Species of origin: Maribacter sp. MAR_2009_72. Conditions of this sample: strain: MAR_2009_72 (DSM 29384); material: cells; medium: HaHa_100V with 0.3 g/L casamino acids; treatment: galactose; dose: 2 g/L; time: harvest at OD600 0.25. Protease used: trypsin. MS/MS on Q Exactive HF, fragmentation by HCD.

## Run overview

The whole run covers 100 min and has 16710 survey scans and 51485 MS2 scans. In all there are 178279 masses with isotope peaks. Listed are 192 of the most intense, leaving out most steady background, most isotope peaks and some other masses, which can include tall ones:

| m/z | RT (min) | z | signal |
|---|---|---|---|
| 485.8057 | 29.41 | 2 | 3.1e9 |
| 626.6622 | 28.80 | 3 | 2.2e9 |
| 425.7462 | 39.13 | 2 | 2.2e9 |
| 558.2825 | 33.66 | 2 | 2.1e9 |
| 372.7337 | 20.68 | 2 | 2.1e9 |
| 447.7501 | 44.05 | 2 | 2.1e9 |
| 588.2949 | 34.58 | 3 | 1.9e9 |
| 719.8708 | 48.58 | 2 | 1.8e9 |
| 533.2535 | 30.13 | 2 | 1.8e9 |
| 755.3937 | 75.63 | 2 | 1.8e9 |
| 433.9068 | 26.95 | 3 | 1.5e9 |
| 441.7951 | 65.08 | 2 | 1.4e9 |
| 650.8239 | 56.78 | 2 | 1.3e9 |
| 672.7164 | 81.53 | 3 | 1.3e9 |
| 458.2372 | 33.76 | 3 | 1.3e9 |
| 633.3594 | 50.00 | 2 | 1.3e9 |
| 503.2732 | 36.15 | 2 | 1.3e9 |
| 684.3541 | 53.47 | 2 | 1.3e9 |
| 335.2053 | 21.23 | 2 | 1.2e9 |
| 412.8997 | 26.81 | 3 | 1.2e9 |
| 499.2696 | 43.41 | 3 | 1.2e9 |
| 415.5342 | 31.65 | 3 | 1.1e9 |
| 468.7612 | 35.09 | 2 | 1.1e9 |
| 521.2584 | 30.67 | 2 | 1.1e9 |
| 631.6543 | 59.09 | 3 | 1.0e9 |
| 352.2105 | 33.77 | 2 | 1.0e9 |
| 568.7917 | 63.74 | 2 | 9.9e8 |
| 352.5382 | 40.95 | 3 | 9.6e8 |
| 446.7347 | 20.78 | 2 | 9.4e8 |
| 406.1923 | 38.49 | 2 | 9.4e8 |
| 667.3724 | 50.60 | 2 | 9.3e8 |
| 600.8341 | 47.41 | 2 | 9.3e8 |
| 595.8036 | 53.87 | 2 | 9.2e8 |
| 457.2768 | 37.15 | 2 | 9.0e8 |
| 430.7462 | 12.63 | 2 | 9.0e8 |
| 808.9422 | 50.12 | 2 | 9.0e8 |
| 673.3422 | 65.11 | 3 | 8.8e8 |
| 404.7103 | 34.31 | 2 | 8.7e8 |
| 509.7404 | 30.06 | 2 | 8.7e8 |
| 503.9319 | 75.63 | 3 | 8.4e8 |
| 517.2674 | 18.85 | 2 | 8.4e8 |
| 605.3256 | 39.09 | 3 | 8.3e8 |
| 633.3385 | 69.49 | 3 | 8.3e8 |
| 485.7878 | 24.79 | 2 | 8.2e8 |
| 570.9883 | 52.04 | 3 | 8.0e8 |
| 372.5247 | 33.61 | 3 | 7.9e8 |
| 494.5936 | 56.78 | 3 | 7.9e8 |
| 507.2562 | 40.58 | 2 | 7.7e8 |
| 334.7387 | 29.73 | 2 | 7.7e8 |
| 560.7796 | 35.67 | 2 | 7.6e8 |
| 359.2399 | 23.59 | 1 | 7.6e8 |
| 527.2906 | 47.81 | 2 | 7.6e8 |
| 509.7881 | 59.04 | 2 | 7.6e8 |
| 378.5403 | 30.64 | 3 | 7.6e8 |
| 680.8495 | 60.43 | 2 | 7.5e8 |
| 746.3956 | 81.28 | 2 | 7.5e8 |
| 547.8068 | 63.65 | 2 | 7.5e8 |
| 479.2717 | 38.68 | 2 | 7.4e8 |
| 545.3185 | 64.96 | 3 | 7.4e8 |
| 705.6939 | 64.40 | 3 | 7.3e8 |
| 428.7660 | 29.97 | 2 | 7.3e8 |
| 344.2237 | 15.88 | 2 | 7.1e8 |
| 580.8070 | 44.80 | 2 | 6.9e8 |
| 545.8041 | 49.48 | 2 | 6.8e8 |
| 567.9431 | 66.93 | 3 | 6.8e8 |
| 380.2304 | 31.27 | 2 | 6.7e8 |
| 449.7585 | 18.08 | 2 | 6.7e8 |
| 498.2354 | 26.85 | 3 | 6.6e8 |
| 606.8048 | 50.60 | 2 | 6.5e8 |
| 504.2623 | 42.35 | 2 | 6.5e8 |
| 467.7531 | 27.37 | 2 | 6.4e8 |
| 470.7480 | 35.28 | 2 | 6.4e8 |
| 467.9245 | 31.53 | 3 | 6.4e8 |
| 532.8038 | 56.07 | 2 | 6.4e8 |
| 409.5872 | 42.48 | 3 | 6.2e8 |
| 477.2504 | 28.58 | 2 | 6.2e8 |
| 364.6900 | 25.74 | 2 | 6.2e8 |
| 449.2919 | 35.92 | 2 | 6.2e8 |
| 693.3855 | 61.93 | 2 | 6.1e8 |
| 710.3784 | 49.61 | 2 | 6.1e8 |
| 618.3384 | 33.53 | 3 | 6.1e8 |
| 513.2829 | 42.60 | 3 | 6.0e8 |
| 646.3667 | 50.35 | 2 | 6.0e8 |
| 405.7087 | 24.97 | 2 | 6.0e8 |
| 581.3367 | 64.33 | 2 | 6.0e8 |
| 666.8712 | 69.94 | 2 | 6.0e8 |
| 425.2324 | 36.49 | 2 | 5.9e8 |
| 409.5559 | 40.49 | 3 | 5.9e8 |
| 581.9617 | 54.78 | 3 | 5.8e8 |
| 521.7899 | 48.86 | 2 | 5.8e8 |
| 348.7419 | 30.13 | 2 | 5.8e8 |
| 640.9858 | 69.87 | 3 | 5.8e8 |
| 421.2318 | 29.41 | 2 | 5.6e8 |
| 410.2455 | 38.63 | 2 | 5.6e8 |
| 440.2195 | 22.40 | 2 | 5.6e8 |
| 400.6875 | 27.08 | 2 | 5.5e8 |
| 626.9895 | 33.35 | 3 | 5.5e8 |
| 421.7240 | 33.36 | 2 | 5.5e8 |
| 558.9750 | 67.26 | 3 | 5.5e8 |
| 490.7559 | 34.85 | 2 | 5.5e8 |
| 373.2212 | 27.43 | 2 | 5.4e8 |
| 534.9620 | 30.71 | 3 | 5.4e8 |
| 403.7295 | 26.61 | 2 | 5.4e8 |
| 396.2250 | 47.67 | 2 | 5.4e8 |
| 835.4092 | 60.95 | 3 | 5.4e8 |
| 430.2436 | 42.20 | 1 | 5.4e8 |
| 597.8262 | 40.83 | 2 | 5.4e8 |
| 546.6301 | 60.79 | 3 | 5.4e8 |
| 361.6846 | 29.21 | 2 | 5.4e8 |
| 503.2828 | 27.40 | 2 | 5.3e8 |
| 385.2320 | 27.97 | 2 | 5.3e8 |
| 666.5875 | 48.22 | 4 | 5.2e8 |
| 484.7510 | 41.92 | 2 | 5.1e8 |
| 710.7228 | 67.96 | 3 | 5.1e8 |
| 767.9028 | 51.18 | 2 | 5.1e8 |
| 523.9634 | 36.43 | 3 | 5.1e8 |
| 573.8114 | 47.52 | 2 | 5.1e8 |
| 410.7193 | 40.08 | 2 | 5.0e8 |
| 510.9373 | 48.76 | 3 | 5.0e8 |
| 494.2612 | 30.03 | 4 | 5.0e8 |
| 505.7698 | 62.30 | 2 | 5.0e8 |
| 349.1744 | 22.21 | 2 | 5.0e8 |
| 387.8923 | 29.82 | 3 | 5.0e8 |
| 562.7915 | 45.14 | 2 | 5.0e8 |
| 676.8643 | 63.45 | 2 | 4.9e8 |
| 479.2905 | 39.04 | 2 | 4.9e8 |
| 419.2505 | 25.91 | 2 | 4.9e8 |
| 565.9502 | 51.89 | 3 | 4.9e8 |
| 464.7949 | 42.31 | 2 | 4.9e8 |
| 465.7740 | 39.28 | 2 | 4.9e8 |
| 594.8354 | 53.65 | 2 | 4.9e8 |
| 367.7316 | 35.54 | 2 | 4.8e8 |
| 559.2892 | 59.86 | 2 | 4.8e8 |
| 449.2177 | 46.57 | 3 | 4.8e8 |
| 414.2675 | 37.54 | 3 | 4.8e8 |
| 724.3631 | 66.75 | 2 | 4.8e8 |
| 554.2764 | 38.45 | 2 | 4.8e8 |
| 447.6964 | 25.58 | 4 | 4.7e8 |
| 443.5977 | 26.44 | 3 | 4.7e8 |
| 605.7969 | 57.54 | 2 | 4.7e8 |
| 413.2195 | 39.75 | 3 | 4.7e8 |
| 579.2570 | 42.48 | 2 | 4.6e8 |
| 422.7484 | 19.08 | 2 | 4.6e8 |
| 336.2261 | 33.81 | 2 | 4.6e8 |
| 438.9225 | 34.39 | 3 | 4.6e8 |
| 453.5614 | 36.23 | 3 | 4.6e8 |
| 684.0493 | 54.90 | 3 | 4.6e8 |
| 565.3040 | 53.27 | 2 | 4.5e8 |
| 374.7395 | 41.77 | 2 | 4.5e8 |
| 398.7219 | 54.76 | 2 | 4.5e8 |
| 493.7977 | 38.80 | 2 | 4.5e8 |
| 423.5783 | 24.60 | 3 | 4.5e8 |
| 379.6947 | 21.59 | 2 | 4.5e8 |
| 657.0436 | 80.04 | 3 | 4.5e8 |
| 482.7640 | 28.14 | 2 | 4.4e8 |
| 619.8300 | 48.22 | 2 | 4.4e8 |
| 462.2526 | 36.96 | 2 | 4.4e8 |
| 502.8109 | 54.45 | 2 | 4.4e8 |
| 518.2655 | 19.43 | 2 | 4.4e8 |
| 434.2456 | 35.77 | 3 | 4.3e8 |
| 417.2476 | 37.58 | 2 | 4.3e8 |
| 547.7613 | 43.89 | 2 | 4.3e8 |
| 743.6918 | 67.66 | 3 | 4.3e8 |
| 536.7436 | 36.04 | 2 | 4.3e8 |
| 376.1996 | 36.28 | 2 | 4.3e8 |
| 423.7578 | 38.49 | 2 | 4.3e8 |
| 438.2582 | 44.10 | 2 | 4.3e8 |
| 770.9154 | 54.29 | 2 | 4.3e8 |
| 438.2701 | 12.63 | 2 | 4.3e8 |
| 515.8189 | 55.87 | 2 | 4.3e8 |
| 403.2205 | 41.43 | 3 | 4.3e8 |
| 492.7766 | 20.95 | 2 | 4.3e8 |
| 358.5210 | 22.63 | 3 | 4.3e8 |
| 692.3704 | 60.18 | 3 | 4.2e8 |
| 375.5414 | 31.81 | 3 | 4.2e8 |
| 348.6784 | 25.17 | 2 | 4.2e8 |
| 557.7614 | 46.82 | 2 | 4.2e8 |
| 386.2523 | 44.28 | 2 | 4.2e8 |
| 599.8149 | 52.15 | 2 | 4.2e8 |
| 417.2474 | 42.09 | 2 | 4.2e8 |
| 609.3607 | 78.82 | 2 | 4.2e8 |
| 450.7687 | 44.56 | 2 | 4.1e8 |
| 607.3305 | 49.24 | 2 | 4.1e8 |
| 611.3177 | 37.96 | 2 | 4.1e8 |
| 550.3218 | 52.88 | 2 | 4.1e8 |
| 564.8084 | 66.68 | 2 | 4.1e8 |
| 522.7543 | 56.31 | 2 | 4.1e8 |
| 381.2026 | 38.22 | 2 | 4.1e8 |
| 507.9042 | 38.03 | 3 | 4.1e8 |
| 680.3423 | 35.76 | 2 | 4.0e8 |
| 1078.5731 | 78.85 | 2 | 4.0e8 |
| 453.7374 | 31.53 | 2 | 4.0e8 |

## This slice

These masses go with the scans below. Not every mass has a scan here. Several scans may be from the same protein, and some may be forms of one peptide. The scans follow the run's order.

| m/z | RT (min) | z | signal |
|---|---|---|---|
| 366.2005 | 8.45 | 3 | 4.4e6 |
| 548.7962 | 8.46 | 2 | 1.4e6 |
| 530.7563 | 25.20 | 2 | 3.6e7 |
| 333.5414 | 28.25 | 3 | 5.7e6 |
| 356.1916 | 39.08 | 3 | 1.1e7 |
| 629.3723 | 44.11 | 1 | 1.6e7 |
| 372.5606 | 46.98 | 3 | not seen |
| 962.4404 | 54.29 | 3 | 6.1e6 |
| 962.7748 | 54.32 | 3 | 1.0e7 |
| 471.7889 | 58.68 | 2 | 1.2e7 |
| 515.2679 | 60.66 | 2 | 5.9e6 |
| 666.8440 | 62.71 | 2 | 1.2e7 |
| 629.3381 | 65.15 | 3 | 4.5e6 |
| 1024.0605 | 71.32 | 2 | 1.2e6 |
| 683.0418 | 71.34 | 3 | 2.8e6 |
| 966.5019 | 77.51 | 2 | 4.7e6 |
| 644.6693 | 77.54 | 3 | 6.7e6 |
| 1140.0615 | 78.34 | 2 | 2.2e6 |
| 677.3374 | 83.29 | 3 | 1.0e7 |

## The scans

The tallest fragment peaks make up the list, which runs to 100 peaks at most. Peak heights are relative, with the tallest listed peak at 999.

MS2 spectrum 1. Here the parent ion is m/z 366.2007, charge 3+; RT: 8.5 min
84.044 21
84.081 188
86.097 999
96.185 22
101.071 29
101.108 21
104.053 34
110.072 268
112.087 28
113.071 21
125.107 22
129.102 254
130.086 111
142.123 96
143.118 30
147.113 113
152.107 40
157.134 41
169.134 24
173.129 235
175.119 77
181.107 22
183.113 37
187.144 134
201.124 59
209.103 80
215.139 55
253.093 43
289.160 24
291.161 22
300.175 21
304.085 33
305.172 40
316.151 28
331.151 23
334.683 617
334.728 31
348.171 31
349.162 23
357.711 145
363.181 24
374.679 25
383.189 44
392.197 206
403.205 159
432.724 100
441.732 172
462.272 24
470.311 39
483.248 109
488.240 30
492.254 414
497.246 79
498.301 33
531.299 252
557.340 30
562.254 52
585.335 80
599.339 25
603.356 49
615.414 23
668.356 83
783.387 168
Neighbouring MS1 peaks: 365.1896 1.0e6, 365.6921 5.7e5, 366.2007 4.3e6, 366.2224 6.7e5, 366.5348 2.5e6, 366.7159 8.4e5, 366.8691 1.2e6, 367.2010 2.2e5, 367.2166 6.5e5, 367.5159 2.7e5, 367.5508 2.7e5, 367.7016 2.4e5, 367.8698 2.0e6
Sequences that fit:
1. LTVDHKNNR | confident
Peaks accounted for:
* 84.081 = K-NH3 immonium
* 86.097 = L/I immonium
* 101.108 = K immonium
* 110.072 = H immonium
* 112.087 = R-NH3 immonium
* 173.129 = TV-CO internal
* 175.119 = y1+
* 183.113 = TV-H2O internal
* 187.144 = a2+
* 201.124 = TV internal
* 215.139 = b2+
* 253.093 = DH internal
* 289.160 = y2+
* 316.151 = TVD internal
* 334.683 = y5++
* 383.189 = y6-H2O++
* 392.197 = y6++
* 403.205 = y3+
* 432.724 = y7-H2O++
* 441.732 = y7++
* 483.248 = y8-H2O++
* 492.254 = y8++
* 531.299 = y4+
* 668.356 = y5+
* 783.387 = y6+

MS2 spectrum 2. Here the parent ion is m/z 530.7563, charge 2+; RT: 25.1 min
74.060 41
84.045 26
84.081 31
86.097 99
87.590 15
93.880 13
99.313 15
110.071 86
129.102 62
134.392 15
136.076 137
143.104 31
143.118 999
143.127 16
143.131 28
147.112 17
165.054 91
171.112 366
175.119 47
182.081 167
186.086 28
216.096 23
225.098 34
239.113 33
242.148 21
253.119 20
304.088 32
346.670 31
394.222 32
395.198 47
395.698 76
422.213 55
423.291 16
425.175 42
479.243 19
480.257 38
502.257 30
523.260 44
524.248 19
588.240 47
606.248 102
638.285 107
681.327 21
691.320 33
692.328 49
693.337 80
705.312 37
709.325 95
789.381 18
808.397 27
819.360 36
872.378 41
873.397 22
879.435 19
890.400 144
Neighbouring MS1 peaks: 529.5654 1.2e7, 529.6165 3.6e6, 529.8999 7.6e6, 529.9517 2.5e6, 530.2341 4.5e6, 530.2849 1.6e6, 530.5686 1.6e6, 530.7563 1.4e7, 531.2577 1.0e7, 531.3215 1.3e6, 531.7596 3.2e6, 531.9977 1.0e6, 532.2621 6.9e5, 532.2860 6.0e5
Sequences that fit:
1. AVANVHTDAY | confident
Peaks accounted for:
* 74.060 = T immonium
* 110.071 = H immonium
* 136.076 = Y immonium
* 143.118 = a2+
* 171.112 = b2+
* 182.081 = y1+
* 186.086 = AN internal
* 239.113 = HT internal
* 242.148 = b3+
* 253.119 = y2+
* 395.698 = b8-H2O++
* 422.213 = ANVH internal
* 425.175 = HTDA internal
* 588.240 = y5-H2O+
* 606.248 = y5+
* 705.312 = y6+
* 808.397 = b8+
* 819.360 = y7+
* 872.378 = y8-H2O+
* 879.435 = b9+
* 890.400 = y8+

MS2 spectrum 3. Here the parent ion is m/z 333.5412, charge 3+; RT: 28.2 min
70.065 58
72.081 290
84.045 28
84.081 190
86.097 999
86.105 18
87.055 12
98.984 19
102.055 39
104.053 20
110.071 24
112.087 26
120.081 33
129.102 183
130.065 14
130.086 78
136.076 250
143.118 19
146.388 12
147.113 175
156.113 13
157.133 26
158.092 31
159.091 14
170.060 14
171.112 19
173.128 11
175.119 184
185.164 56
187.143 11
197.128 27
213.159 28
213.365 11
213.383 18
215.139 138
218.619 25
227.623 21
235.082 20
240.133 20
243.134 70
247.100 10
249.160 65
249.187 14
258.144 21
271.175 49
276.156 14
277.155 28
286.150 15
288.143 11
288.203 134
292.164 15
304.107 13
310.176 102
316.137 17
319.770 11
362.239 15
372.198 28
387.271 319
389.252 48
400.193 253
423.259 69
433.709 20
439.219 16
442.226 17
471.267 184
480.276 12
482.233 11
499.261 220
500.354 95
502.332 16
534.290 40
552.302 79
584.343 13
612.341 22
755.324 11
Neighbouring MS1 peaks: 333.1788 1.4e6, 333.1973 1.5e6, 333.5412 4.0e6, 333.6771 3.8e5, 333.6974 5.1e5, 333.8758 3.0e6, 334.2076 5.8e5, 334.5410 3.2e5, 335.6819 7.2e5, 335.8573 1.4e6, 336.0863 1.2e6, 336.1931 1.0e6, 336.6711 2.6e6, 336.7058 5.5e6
Sequences that fit:
1. RD(me)NVLVIR | possible
2. R(me)DNVLVIR | unlikely
Positional isomers that this scan does not fully resolve.
Fragments explained for the first candidate:
* 72.081 = V immonium
* 86.097 = L/I immonium
* 87.055 = N immonium
* 112.087 = R-NH3 immonium
* 158.092 = y1-NH3+
* 175.119 = y1+
* 185.164 = VL-CO internal
* 213.159 = VL internal
* 271.175 = y2-NH3+
* 286.150 = b2+
* 288.203 = y2+
* 372.198 = a3+
* 387.271 = y3+
* 400.193 = b3+
* 471.267 = a4+
* 482.233 = b4-NH3+
* 499.261 = b4+
* 500.354 = y4+
* 612.341 = b5+

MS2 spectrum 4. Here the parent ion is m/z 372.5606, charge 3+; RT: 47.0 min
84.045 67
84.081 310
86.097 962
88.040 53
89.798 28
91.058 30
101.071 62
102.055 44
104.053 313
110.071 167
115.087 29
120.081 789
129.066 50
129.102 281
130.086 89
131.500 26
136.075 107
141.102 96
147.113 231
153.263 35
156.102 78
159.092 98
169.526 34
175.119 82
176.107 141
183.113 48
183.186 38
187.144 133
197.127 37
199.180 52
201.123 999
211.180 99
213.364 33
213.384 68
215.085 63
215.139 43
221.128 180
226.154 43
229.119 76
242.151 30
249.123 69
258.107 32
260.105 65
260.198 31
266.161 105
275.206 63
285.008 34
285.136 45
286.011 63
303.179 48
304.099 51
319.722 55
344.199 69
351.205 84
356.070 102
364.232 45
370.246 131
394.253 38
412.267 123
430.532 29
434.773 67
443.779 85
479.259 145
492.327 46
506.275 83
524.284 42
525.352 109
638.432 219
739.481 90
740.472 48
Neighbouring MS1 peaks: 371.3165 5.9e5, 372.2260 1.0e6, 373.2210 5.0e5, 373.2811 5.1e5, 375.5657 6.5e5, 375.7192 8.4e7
Sequences that fit:
1. DIFTLLHKK picked at isotope +1 | confident
Peaks accounted for:
* 84.081 = K-NH3 immonium
* 86.097 = L/I immonium
* 88.040 = a1+
* 110.071 = H immonium
* 120.081 = F immonium
* 129.102 = y1-H2O+
* 130.086 = y1-NH3+
* 147.113 = y1+
* 187.144 = TL-CO internal
* 197.127 = TL-H2O internal
* 201.123 = a2+
* 215.139 = TL internal
* 221.128 = FT-CO internal
* 229.119 = b2+
* 249.123 = FT internal
* 266.161 = HK internal
* 275.206 = y2+
* 319.722 = y5++
* 364.232 = LLH internal
* 370.246 = y6++
* 394.253 = y3-H2O+
* 412.267 = y3+
* 434.773 = y7-H2O++
* 443.779 = y7++
* 492.327 = LLHK internal
* 525.352 = y4+
* 638.432 = y5+
* 739.481 = y6+

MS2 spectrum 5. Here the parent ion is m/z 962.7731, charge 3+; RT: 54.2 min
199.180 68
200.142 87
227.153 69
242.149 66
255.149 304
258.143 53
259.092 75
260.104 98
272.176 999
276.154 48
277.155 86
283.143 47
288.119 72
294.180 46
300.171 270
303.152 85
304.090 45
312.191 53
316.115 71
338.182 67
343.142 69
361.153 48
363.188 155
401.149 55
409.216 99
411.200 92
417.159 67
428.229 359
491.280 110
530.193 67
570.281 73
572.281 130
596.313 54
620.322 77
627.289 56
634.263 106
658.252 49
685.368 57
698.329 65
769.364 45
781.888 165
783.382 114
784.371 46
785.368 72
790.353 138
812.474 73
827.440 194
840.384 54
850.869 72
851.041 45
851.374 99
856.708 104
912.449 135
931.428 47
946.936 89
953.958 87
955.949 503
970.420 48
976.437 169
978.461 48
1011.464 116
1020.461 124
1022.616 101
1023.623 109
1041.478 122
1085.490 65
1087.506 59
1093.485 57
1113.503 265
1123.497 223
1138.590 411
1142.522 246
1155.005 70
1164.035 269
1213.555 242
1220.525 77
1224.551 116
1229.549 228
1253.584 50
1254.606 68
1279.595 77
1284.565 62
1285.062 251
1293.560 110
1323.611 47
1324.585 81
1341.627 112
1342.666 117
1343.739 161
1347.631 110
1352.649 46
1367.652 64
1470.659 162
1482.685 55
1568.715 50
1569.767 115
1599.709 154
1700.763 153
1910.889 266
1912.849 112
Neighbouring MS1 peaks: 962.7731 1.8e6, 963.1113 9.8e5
Sequences that fit:
1. WIQMTGEEPLTEEQATEEYEKSEK picked at isotope +1 | confident
Peaks accounted for:
* 242.149 = IQ internal
* 258.143 = y2-H2O+
* 259.092 = EE internal
* 260.104 = QM internal
* 272.176 = a2+
* 276.154 = y2+
* 288.119 = TGE internal
* 294.180 = PLT-H2O internal
* 300.171 = b2+
* 312.191 = PLT internal
* 316.115 = GEE internal
* 343.142 = QMT-H2O internal
* 361.153 = QMT internal
* 363.188 = y3+
* 411.200 = b3-NH3+
* 417.159 = TGEE internal
* 428.229 = b3+
* 491.280 = y4+
* 570.281 = PLTEE internal
* 620.322 = y5+
* 783.382 = y6+
* 850.869 = y14++
* 851.374 = y14++ isotope
* 946.936 = y16-H2O++
* 955.949 = y16++
* 1011.464 = y17-H2O++
* 1020.461 = y17++
* 1041.478 = y8+
* 1113.503 = y19++
* 1142.522 = y9+
* 1155.005 = y20-H2O++
* 1164.035 = y20++
* 1213.555 = y10+
* 1220.525 = y21-H2O++
* 1229.549 = y21++
* 1284.565 = y22-H2O++
* 1285.062 = y22-NH3++
* 1293.560 = y22++
* 1323.611 = y11-H2O+
* 1324.585 = y11-NH3+
* 1341.627 = y11+
* 1470.659 = y12+
* 1599.709 = y13+
* 1700.763 = y14+
* 1910.889 = y16+

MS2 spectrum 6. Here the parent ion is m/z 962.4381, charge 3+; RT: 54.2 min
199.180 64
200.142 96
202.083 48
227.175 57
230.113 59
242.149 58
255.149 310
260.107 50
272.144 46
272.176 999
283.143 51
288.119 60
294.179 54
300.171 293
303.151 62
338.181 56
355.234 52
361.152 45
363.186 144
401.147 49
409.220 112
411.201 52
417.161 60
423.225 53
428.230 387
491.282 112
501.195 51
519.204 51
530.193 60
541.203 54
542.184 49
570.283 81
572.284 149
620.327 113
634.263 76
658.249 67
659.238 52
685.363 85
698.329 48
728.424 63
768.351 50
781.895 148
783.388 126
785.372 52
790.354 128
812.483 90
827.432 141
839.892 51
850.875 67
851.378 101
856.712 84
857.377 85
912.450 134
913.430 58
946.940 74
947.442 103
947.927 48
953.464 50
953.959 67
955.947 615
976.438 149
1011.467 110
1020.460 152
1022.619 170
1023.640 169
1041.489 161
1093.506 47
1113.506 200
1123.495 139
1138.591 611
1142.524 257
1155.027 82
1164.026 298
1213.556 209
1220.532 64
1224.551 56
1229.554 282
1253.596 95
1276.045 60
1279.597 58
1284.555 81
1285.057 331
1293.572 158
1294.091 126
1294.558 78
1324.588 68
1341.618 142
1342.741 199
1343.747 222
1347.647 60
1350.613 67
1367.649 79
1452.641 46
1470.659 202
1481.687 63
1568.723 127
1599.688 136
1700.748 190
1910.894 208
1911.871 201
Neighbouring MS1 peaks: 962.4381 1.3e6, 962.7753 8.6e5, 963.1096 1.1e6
Sequences that fit:
1. WIQMTGEEPLTEEQATEEYEKSEK | confident
Peaks accounted for:
* 242.149 = IQ internal
* 260.107 = QM internal
* 272.176 = a2+
* 288.119 = TGE internal
* 300.171 = b2+
* 361.152 = QMT internal
* 363.186 = y3+
* 411.201 = b3-NH3+
* 417.161 = TGEE internal
* 428.230 = b3+
* 491.282 = y4+
* 620.327 = y5+
* 783.388 = y6+
* 850.875 = y14++
* 851.378 = y14++ isotope
* 946.940 = y16-H2O++
* 947.442 = y16-NH3++
* 955.947 = y16++
* 1011.467 = y17-H2O++
* 1020.460 = y17++
* 1113.506 = y19++
* 1142.524 = y9+
* 1155.027 = y20-H2O++
* 1164.026 = y20++
* 1213.556 = y10+
* 1220.532 = y21-H2O++
* 1229.554 = y21++
* 1284.555 = y22-H2O++
* 1285.057 = y22-NH3++
* 1293.572 = y22++
* 1324.588 = y11-NH3+
* 1341.618 = y11+
* 1452.641 = y12-H2O+
* 1470.659 = y12+
* 1599.688 = y13+
* 1700.748 = y14+
* 1910.894 = y16+

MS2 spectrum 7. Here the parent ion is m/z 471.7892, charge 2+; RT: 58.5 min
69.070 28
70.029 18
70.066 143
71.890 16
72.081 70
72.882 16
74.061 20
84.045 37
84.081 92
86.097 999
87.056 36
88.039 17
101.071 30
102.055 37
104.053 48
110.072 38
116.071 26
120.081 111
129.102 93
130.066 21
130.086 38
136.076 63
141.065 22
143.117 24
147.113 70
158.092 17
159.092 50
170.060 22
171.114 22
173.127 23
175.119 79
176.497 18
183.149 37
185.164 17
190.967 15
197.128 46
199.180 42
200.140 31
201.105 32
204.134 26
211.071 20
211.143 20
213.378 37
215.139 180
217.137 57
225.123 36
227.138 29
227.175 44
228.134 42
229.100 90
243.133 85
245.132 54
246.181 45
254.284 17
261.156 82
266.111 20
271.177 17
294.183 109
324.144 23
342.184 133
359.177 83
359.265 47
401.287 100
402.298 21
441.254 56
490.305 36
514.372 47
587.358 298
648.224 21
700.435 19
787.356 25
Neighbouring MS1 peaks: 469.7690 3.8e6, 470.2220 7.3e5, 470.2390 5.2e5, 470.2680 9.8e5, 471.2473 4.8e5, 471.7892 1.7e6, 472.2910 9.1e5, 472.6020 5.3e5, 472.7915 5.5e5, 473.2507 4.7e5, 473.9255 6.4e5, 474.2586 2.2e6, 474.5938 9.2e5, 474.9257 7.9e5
Sequences that fit:
1. ELIPMLVK | confident
Peaks accounted for:
* 70.066 = P immonium
* 72.081 = V immonium
* 84.045 = E-H2O immonium
* 84.081 = K-NH3 immonium
* 86.097 = L/I immonium
* 102.055 = a1+
* 104.053 = M immonium
* 129.102 = y1-H2O+
* 130.086 = y1-NH3+
* 147.113 = y1+
* 183.149 = IP-CO internal
* 199.180 = LI-CO internal
* 201.105 = PM-CO internal
* 211.143 = IP internal
* 215.139 = a2+
* 217.137 = ML-CO internal
* 225.123 = b2-H2O+
* 227.175 = LI internal
* 229.100 = PM internal
* 243.133 = b2+
* 245.132 = ML internal
* 246.181 = y2+
* 294.183 = y5++
* 342.184 = IPM internal
* 359.265 = y3+
* 441.254 = PMLV internal
* 490.305 = y4+
* 587.358 = y5+
* 700.435 = y6+

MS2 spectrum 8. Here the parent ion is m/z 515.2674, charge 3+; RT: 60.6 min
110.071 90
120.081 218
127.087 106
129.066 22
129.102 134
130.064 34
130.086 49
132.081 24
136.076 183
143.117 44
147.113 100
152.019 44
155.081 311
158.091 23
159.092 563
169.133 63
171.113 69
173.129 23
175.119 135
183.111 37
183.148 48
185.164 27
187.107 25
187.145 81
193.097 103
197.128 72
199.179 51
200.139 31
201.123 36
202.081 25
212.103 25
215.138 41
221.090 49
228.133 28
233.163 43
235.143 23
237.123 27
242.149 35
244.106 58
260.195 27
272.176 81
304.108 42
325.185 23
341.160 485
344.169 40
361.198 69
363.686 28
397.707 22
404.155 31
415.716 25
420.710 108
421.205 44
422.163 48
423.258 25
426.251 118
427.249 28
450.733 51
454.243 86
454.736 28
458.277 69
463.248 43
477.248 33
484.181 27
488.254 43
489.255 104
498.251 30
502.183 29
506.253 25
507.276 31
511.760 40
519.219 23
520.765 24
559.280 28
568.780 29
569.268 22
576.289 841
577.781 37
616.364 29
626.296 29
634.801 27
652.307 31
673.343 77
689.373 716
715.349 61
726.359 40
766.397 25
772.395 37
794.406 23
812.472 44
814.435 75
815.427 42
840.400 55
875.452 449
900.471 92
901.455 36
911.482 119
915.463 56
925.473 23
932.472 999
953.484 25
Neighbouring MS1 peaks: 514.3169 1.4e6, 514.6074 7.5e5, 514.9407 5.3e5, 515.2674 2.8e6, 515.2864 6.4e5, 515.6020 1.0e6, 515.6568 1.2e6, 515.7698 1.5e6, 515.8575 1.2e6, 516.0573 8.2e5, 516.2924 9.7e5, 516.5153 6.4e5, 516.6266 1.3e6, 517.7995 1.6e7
Sequences that fit: no reliable match

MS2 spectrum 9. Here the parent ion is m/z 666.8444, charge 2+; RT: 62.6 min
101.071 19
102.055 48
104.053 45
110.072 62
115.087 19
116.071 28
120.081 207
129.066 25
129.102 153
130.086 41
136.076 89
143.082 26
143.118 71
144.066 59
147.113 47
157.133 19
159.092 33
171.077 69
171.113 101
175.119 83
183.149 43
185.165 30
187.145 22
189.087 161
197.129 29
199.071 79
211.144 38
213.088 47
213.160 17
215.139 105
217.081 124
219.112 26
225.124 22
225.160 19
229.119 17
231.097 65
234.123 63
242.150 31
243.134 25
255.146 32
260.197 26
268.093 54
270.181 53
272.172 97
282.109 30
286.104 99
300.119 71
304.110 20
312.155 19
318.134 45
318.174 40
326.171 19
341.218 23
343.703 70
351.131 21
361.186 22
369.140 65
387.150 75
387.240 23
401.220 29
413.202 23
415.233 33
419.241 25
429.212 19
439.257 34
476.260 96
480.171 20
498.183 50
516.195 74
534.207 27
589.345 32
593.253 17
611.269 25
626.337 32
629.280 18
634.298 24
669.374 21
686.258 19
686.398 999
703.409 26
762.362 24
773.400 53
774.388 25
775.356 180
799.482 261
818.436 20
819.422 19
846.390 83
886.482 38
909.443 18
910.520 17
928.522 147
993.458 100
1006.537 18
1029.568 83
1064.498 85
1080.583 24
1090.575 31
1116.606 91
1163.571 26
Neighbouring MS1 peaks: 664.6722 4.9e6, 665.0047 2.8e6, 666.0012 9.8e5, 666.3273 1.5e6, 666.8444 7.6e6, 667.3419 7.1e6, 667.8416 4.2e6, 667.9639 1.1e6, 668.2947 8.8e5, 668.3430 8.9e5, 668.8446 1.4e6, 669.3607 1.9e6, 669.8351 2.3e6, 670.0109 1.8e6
Sequences that fit:
1. DTSTELPLGFPR | confident
Peaks accounted for:
* 102.055 = E immonium
* 120.081 = F immonium
* 143.118 = LG-CO internal
* 171.113 = LG internal
* 175.119 = y1+
* 183.149 = LP-CO internal
* 189.087 = a2+
* 199.071 = b2-H2O+
* 211.144 = LP internal
* 213.088 = TE-H2O internal
* 215.139 = EL-CO internal
* 217.081 = b2+
* 225.124 = EL-H2O internal
* 231.097 = TE internal
* 243.134 = EL internal
* 255.146 = y2-NH3+
* 272.172 = y2+
* 286.104 = b3-H2O+
* 304.110 = b3+
* 343.703 = y6++
* 387.150 = b4-H2O+
* 415.233 = PLGF internal
* 419.241 = y3+
* 476.260 = y4+
* 516.195 = b5-H2O+
* 534.207 = b5+
* 589.345 = y5+
* 629.280 = b6-H2O+
* 669.374 = y6-NH3+
* 686.398 = y6+
* 799.482 = y7+
* 910.520 = y8-H2O+
* 928.522 = y8+
* 1029.568 = y9+
* 1116.606 = y10+

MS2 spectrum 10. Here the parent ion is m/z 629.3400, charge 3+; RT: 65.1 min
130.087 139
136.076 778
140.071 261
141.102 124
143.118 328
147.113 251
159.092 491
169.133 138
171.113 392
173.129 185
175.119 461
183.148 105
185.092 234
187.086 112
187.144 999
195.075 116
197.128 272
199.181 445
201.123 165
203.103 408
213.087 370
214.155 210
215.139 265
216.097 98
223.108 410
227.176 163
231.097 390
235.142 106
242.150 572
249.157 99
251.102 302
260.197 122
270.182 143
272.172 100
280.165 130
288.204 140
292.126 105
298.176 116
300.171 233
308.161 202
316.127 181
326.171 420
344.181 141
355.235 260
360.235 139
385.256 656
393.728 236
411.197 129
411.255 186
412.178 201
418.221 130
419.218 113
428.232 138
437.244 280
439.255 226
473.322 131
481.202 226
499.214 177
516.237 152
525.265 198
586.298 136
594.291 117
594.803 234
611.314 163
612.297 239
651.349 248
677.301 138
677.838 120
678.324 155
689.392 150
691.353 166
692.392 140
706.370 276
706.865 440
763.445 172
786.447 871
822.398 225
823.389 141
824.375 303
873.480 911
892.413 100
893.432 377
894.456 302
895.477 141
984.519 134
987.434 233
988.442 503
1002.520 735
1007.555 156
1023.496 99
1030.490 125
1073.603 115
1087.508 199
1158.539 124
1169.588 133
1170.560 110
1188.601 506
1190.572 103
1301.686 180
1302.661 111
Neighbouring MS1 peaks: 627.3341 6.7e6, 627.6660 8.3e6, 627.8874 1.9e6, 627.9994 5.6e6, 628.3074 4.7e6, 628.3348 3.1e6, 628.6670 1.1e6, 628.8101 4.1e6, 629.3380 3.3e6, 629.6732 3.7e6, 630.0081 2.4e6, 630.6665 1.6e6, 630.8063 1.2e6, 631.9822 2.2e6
Sequences that fit:
1. ETIIQLWESPSELGKR | confident
Peaks accounted for:
* 159.092 = W immonium
* 175.119 = y1+
* 203.103 = a2+
* 213.087 = b2-H2O+
* 231.097 = b2+
* 326.171 = b3-H2O+
* 344.181 = b3+
* 355.235 = IIQ internal
* 360.235 = y3+
* 393.728 = y7++
* 428.232 = y8-H2O++
* 437.244 = y8++
* 439.255 = b4-H2O+
* 473.322 = y4+
* 586.298 = y10-NH3++
* 594.803 = y10++
* 651.349 = y11++
* 689.392 = y6+
* 706.370 = y12-H2O++
* 706.865 = y12-NH3++
* 786.447 = y7+
* 873.480 = y8+
* 984.519 = y9-H2O+
* 1002.520 = y9+
* 1188.601 = y10+
* 1301.686 = y11+

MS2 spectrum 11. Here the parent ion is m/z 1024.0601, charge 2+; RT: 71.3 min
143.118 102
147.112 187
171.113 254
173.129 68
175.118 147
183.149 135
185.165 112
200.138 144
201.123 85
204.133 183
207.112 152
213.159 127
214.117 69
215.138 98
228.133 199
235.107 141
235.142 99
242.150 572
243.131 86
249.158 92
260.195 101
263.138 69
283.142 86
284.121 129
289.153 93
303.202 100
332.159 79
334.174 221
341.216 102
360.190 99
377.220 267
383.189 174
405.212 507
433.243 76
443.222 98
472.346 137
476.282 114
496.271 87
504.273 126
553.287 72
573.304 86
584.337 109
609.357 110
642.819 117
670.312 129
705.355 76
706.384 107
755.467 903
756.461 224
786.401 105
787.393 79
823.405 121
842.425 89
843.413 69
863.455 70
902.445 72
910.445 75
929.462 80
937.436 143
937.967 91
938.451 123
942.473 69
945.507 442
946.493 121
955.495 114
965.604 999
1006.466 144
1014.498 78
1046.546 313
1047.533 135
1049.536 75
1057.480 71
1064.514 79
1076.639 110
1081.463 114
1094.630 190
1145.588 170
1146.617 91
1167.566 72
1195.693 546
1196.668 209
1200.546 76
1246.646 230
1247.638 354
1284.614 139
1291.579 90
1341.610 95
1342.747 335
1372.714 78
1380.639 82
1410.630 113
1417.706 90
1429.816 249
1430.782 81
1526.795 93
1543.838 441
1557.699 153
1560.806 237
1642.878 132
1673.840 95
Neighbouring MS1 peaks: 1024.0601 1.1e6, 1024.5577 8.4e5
Sequences that fit:
1. AVAYVNSFTEPIPADVLLK | confident
Peaks accounted for:
* 143.118 = a2+
* 147.112 = y1+
* 171.113 = b2+
* 242.150 = b3+
* 260.195 = y2+
* 284.121 = PAD internal
* 334.174 = VAY internal
* 377.220 = a4+
* 383.189 = PADV internal
* 405.212 = b4+
* 433.243 = VAYV internal
* 472.346 = y4+
* 476.282 = a5+
* 504.273 = b5+
* 609.357 = PADVLL internal
* 705.355 = b7+
* 706.384 = y13-H2O++
* 755.467 = y7+
* 965.604 = y9+
* 1064.514 = b10-H2O+
* 1076.639 = y10-H2O+
* 1094.630 = y10+
* 1195.693 = y11+
* 1342.747 = y12+
* 1429.816 = y13+
* 1526.795 = y14-NH3+
* 1543.838 = y14+
* 1642.878 = y15+

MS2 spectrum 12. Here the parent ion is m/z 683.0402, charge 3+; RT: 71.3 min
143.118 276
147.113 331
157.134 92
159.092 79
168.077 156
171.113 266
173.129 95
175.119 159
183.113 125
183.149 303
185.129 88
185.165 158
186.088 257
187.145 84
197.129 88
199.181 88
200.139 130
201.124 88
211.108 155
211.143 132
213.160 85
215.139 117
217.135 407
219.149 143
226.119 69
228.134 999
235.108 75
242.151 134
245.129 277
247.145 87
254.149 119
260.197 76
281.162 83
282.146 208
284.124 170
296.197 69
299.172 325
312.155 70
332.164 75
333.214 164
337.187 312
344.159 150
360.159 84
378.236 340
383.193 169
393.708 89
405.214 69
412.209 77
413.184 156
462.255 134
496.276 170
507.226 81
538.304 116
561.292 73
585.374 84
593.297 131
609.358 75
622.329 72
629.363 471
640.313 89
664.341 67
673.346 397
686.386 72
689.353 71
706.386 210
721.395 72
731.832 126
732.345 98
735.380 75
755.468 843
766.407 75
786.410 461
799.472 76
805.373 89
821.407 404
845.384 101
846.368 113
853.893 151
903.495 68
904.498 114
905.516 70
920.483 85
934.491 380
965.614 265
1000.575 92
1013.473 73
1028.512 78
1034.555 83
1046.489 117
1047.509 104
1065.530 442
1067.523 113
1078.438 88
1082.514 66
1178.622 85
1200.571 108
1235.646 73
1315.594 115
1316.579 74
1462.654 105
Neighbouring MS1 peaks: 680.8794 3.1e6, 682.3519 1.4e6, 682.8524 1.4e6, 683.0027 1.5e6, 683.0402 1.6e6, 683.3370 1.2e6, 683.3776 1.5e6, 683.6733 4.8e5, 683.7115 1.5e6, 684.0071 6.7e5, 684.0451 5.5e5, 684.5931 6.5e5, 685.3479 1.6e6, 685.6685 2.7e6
Same neutral mass as scan 11, at another charge and at about the same time. Shared peaks include that scan's b2+, b3+, b4+, y1+, y2+, y7+ and y9+.
Sequences that fit:
1. AVAYVNSFTEPIPADVLLK | probable
Peaks accounted for:
* 143.118 = a2+
* 147.113 = y1+
* 171.113 = b2+
* 187.145 = y3++
* 242.151 = b3+
* 260.197 = y2+
* 378.236 = y7++
* 405.214 = b4+
* 706.386 = y13-H2O++
* 755.468 = y7+
* 903.495 = y16++
* 965.614 = y9+
* 1082.514 = b10+
Probable co-eluting peptide: QGIMLDLMESVK [z=2] - b2+ 186.088, b3+ 299.172, y3+ 333.214, y4+ 462.255, y5+ 593.297, y7+ 821.407, y8+ 934.491, y9+ 1065.530, y10+ 1178.622, y11+ 1235.646

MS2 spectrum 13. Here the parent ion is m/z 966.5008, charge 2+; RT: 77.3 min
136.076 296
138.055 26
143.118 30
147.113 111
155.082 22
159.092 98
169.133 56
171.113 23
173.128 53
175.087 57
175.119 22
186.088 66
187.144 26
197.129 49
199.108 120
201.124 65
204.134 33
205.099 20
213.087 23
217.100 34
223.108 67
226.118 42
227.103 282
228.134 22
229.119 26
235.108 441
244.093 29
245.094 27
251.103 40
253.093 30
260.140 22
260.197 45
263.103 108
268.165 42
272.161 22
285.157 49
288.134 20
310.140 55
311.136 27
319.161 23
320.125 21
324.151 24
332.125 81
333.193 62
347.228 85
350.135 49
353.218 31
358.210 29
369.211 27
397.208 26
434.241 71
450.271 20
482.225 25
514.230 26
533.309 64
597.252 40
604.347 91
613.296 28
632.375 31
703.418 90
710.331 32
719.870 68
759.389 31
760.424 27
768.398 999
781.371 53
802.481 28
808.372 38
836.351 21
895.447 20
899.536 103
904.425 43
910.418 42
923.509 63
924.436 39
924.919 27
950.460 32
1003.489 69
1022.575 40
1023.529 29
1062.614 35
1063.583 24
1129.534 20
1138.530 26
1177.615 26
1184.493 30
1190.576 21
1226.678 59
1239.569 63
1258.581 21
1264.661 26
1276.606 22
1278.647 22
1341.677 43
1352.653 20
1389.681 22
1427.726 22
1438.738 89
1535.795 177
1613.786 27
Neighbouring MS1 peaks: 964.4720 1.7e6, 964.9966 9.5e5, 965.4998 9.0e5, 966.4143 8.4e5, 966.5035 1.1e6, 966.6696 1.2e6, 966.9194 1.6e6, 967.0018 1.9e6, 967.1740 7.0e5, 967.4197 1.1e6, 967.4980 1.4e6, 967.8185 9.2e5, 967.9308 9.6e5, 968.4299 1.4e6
Sequences that fit:
1. GLPEPPDGFVYQVWSLK | confident
Source protein: Anti-sigma-K factor rskA (SAMN05192545_0983, A0ABY0U7U9, Maribacter dokdonensis)
Peaks accounted for:
* 136.076 = Y immonium
* 143.118 = a2+
* 147.113 = y1+
* 159.092 = W immonium
* 171.113 = b2+
* 173.128 = SL-CO internal
* 199.108 = PE-CO internal
* 201.124 = SL internal
* 205.099 = GF internal
* 213.087 = PD internal
* 227.103 = PE internal
* 228.134 = QV internal
* 260.197 = y2+
* 268.165 = b3+
* 310.140 = PPD internal
* 320.125 = DGF internal
* 347.228 = y3+
* 369.211 = a4+
* 397.208 = b4+
* 514.230 = PPDGF internal
* 533.309 = y4+
* 613.296 = PPDGFV internal
* 632.375 = y5+
* 719.870 = y12++
* 759.389 = y13-H2O++
* 768.398 = y13++
* 923.509 = y7+
* 1022.575 = y8+
* 1341.677 = y11+
* 1438.738 = y12+
* 1535.795 = y13+

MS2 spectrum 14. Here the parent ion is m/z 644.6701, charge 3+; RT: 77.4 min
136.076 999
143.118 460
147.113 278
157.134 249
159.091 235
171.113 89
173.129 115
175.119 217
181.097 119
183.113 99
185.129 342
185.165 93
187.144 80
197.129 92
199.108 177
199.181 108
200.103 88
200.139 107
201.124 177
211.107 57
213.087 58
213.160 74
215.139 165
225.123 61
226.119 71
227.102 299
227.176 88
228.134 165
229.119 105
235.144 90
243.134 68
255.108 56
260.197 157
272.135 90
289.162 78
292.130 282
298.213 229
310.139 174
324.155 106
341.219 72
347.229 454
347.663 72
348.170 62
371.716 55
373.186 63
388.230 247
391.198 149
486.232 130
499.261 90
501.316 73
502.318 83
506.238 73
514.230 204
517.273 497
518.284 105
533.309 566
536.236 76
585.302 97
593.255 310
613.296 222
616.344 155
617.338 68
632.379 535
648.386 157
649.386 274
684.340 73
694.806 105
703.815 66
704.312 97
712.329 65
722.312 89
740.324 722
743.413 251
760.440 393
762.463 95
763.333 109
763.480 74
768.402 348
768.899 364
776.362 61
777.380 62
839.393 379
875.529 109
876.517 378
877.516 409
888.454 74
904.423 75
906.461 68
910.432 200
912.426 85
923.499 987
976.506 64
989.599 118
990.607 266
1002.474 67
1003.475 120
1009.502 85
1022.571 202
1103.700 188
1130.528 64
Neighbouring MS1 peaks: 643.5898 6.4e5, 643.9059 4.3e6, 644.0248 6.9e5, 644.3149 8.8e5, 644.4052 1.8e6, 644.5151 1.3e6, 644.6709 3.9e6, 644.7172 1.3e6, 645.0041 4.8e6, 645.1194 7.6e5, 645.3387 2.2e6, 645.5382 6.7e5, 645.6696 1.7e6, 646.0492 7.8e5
Same neutral mass as scan 13, at another charge and at about the same time. Recurring here: scan 13's y1+, y2+, y3+, y4+, y5+, y7+, y8+ and y13++.
Sequences that fit:
1. GLPEPPDGFVYQVWSLK | confident
Source protein: Anti-sigma-K factor rskA (SAMN05192545_0983, A0ABY0U7U9, Maribacter dokdonensis)
Peaks accounted for:
* 136.076 = Y immonium
* 143.118 = a2+
* 147.113 = y1+
* 159.091 = W immonium
* 171.113 = b2+
* 260.197 = y2+
* 310.139 = PPD internal
* 324.155 = PEP internal
* 347.229 = y3+
* 371.716 = y6-H2O++
* 373.186 = VWS internal
* 391.198 = VYQ internal
* 514.230 = PPDGF internal
* 533.309 = y4+
* 536.236 = PEPPD internal
* 593.255 = PEPPDG internal
* 613.296 = PPDGFV internal
* 632.379 = y5+
* 743.413 = y6-NH3+
* 760.440 = y6+
* 768.402 = y13++
* 768.899 = y13++ isotope
* 910.432 = b9+
* 923.499 = y7+
* 1009.502 = b10+
* 1022.571 = y8+

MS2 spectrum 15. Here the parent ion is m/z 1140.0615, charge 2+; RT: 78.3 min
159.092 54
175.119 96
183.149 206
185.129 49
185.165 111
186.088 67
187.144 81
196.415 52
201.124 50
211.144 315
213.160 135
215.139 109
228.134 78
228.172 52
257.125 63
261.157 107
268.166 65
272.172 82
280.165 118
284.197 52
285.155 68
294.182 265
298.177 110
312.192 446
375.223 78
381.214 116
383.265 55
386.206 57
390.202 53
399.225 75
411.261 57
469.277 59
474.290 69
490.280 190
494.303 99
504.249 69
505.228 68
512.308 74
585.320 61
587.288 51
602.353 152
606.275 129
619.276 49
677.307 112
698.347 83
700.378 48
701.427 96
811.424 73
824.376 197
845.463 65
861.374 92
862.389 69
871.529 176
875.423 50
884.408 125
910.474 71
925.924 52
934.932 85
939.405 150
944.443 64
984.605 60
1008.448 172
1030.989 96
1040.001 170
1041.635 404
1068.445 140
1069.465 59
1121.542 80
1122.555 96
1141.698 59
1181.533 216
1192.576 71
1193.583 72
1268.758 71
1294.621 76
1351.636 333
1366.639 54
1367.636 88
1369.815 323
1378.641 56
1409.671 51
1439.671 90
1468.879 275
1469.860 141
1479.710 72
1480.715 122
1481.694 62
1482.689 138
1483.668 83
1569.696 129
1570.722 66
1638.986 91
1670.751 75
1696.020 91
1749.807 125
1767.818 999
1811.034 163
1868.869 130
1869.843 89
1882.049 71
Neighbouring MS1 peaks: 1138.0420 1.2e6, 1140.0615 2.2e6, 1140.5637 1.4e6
Sequences that fit:
1. LSPLTPTSMGLLEDFATDENK | confident
Source protein: Anti-sigma-K factor rskA (SAMN05192545_0983, A0ABY0U7U9, Maribacter dokdonensis)
Peaks accounted for:
* 201.124 = b2+
* 261.157 = y2+
* 280.165 = b3-H2O+
* 284.197 = GLL internal
* 294.182 = PLT-H2O internal
* 298.177 = b3+
* 312.192 = PLT internal
* 383.265 = a4+
* 390.202 = y3+
* 399.225 = SPLT internal
* 411.261 = b4+
* 494.303 = b5-H2O+
* 505.228 = y4+
* 512.308 = b5+
* 587.288 = PTSMGL internal
* 606.275 = y5+
* 677.307 = y6+
* 824.376 = y7+
* 884.408 = y16++
* 910.474 = b9-H2O+
* 925.924 = y17-H2O++
* 934.932 = y17++
* 939.405 = y8+
* 1030.989 = y19-H2O++
* 1040.001 = y19++
* 1068.445 = y9+
* 1181.533 = y10+
* 1294.621 = y11+
* 1351.636 = y12+
* 1482.689 = y13+
* 1569.696 = y14+
* 1670.751 = y15+
* 1749.807 = y16-H2O+
* 1767.818 = y16+
* 1868.869 = y17+

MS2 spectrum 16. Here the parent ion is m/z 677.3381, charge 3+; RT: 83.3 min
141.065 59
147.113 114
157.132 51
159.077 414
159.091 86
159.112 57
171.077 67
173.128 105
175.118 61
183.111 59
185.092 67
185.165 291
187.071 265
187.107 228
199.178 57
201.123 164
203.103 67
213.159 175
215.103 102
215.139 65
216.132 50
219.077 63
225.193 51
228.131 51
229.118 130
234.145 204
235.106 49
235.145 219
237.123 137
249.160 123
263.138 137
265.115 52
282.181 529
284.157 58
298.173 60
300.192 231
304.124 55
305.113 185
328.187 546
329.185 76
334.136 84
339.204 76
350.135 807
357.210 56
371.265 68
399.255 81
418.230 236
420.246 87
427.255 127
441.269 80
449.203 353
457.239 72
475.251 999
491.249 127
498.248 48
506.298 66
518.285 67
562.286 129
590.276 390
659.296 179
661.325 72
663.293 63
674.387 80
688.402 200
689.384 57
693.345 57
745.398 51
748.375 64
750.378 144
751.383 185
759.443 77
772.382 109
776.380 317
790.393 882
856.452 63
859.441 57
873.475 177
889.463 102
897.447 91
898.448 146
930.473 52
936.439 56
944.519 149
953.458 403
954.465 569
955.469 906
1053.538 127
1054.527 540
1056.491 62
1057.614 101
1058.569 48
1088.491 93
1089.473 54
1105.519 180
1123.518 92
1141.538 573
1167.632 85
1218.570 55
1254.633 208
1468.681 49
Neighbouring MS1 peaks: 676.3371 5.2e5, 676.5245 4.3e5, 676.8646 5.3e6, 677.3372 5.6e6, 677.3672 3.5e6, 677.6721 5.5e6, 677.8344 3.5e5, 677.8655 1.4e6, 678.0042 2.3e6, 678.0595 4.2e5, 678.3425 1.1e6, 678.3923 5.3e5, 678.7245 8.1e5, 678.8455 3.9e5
Sequences that fit:
1. DAYVLDVISTYLSDGPSSK | confident
Peaks accounted for:
* 147.113 = y1+
* 159.077 = a2+
* 173.128 = IS-CO internal
* 183.111 = IS-H2O internal
* 185.092 = PS internal
* 185.165 = VL-CO internal
* 187.071 = b2+
* 201.123 = IS internal
* 213.159 = VL internal
* 215.103 = DV internal
* 216.132 = y2-H2O+
* 229.118 = LD internal
* 234.145 = y2+
* 235.106 = AY internal
* 235.145 = YV-CO internal
* 263.138 = YV internal
* 328.187 = VLD internal
* 350.135 = b3+
* 418.230 = y4+
* 427.255 = VLDV internal
* 441.269 = LDVI internal
* 449.203 = b4+
* 457.239 = y5-H2O+
* 475.251 = y5+
* 491.249 = YVLD internal
* 562.286 = b5+
* 590.276 = y6+
* 772.382 = y8-H2O+
* 776.380 = b7+
* 790.393 = y8+
* 889.463 = b8+
* 936.439 = y9-NH3+
* 953.458 = y9+
* 1123.518 = y11-H2O+
* 1141.538 = y11+
Probable co-eluting peptide: VSLVGFGSWSVSK [z=2] - b2+ 187.107, b3+ 300.192, y4+ 420.246, y7+ 750.378, y8+ 897.447, y9+ 954.465, y10+ 1053.538

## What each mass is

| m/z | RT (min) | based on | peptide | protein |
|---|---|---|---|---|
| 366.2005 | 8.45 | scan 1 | LTVDHKNNR | - |
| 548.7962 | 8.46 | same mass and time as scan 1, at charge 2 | LTVDHKNNR | - |
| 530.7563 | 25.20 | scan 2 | AVANVHTDAY | - |
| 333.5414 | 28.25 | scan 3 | RD(me)NVLVIR (site uncertain) | - |
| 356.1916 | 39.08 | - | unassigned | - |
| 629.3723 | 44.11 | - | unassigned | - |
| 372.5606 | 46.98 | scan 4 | DIFTLLHKK picked at isotope +1 | - |
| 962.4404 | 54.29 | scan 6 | WIQMTGEEPLTEEQATEEYEKSEK | - |
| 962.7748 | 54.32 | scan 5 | WIQMTGEEPLTEEQATEEYEKSEK picked at isotope +1 | - |
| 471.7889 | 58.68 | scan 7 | ELIPMLVK | - |
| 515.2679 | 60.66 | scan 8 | unassigned | - |
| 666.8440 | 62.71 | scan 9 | DTSTELPLGFPR | - |
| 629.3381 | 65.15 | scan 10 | ETIIQLWESPSELGKR | - |
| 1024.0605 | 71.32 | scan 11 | AVAYVNSFTEPIPADVLLK | - |
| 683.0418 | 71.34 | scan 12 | AVAYVNSFTEPIPADVLLK | - |
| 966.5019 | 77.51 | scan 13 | GLPEPPDGFVYQVWSLK | Anti-sigma-K factor rskA (A0ABY0U7U9) |
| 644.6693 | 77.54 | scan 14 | GLPEPPDGFVYQVWSLK | Anti-sigma-K factor rskA (A0ABY0U7U9) |
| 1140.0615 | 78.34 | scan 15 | LSPLTPTSMGLLEDFATDENK | Anti-sigma-K factor rskA (A0ABY0U7U9) |
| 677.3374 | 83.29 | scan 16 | DAYVLDVISTYLSDGPSSK | - |

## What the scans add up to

- Scans 13, 14 and 15: 2 peptides of Anti-sigma-K factor rskA (SAMN05192545_0983, A0ABY0U7U9, Maribacter dokdonensis). These scans cover residues 187-224 of its 264 residues.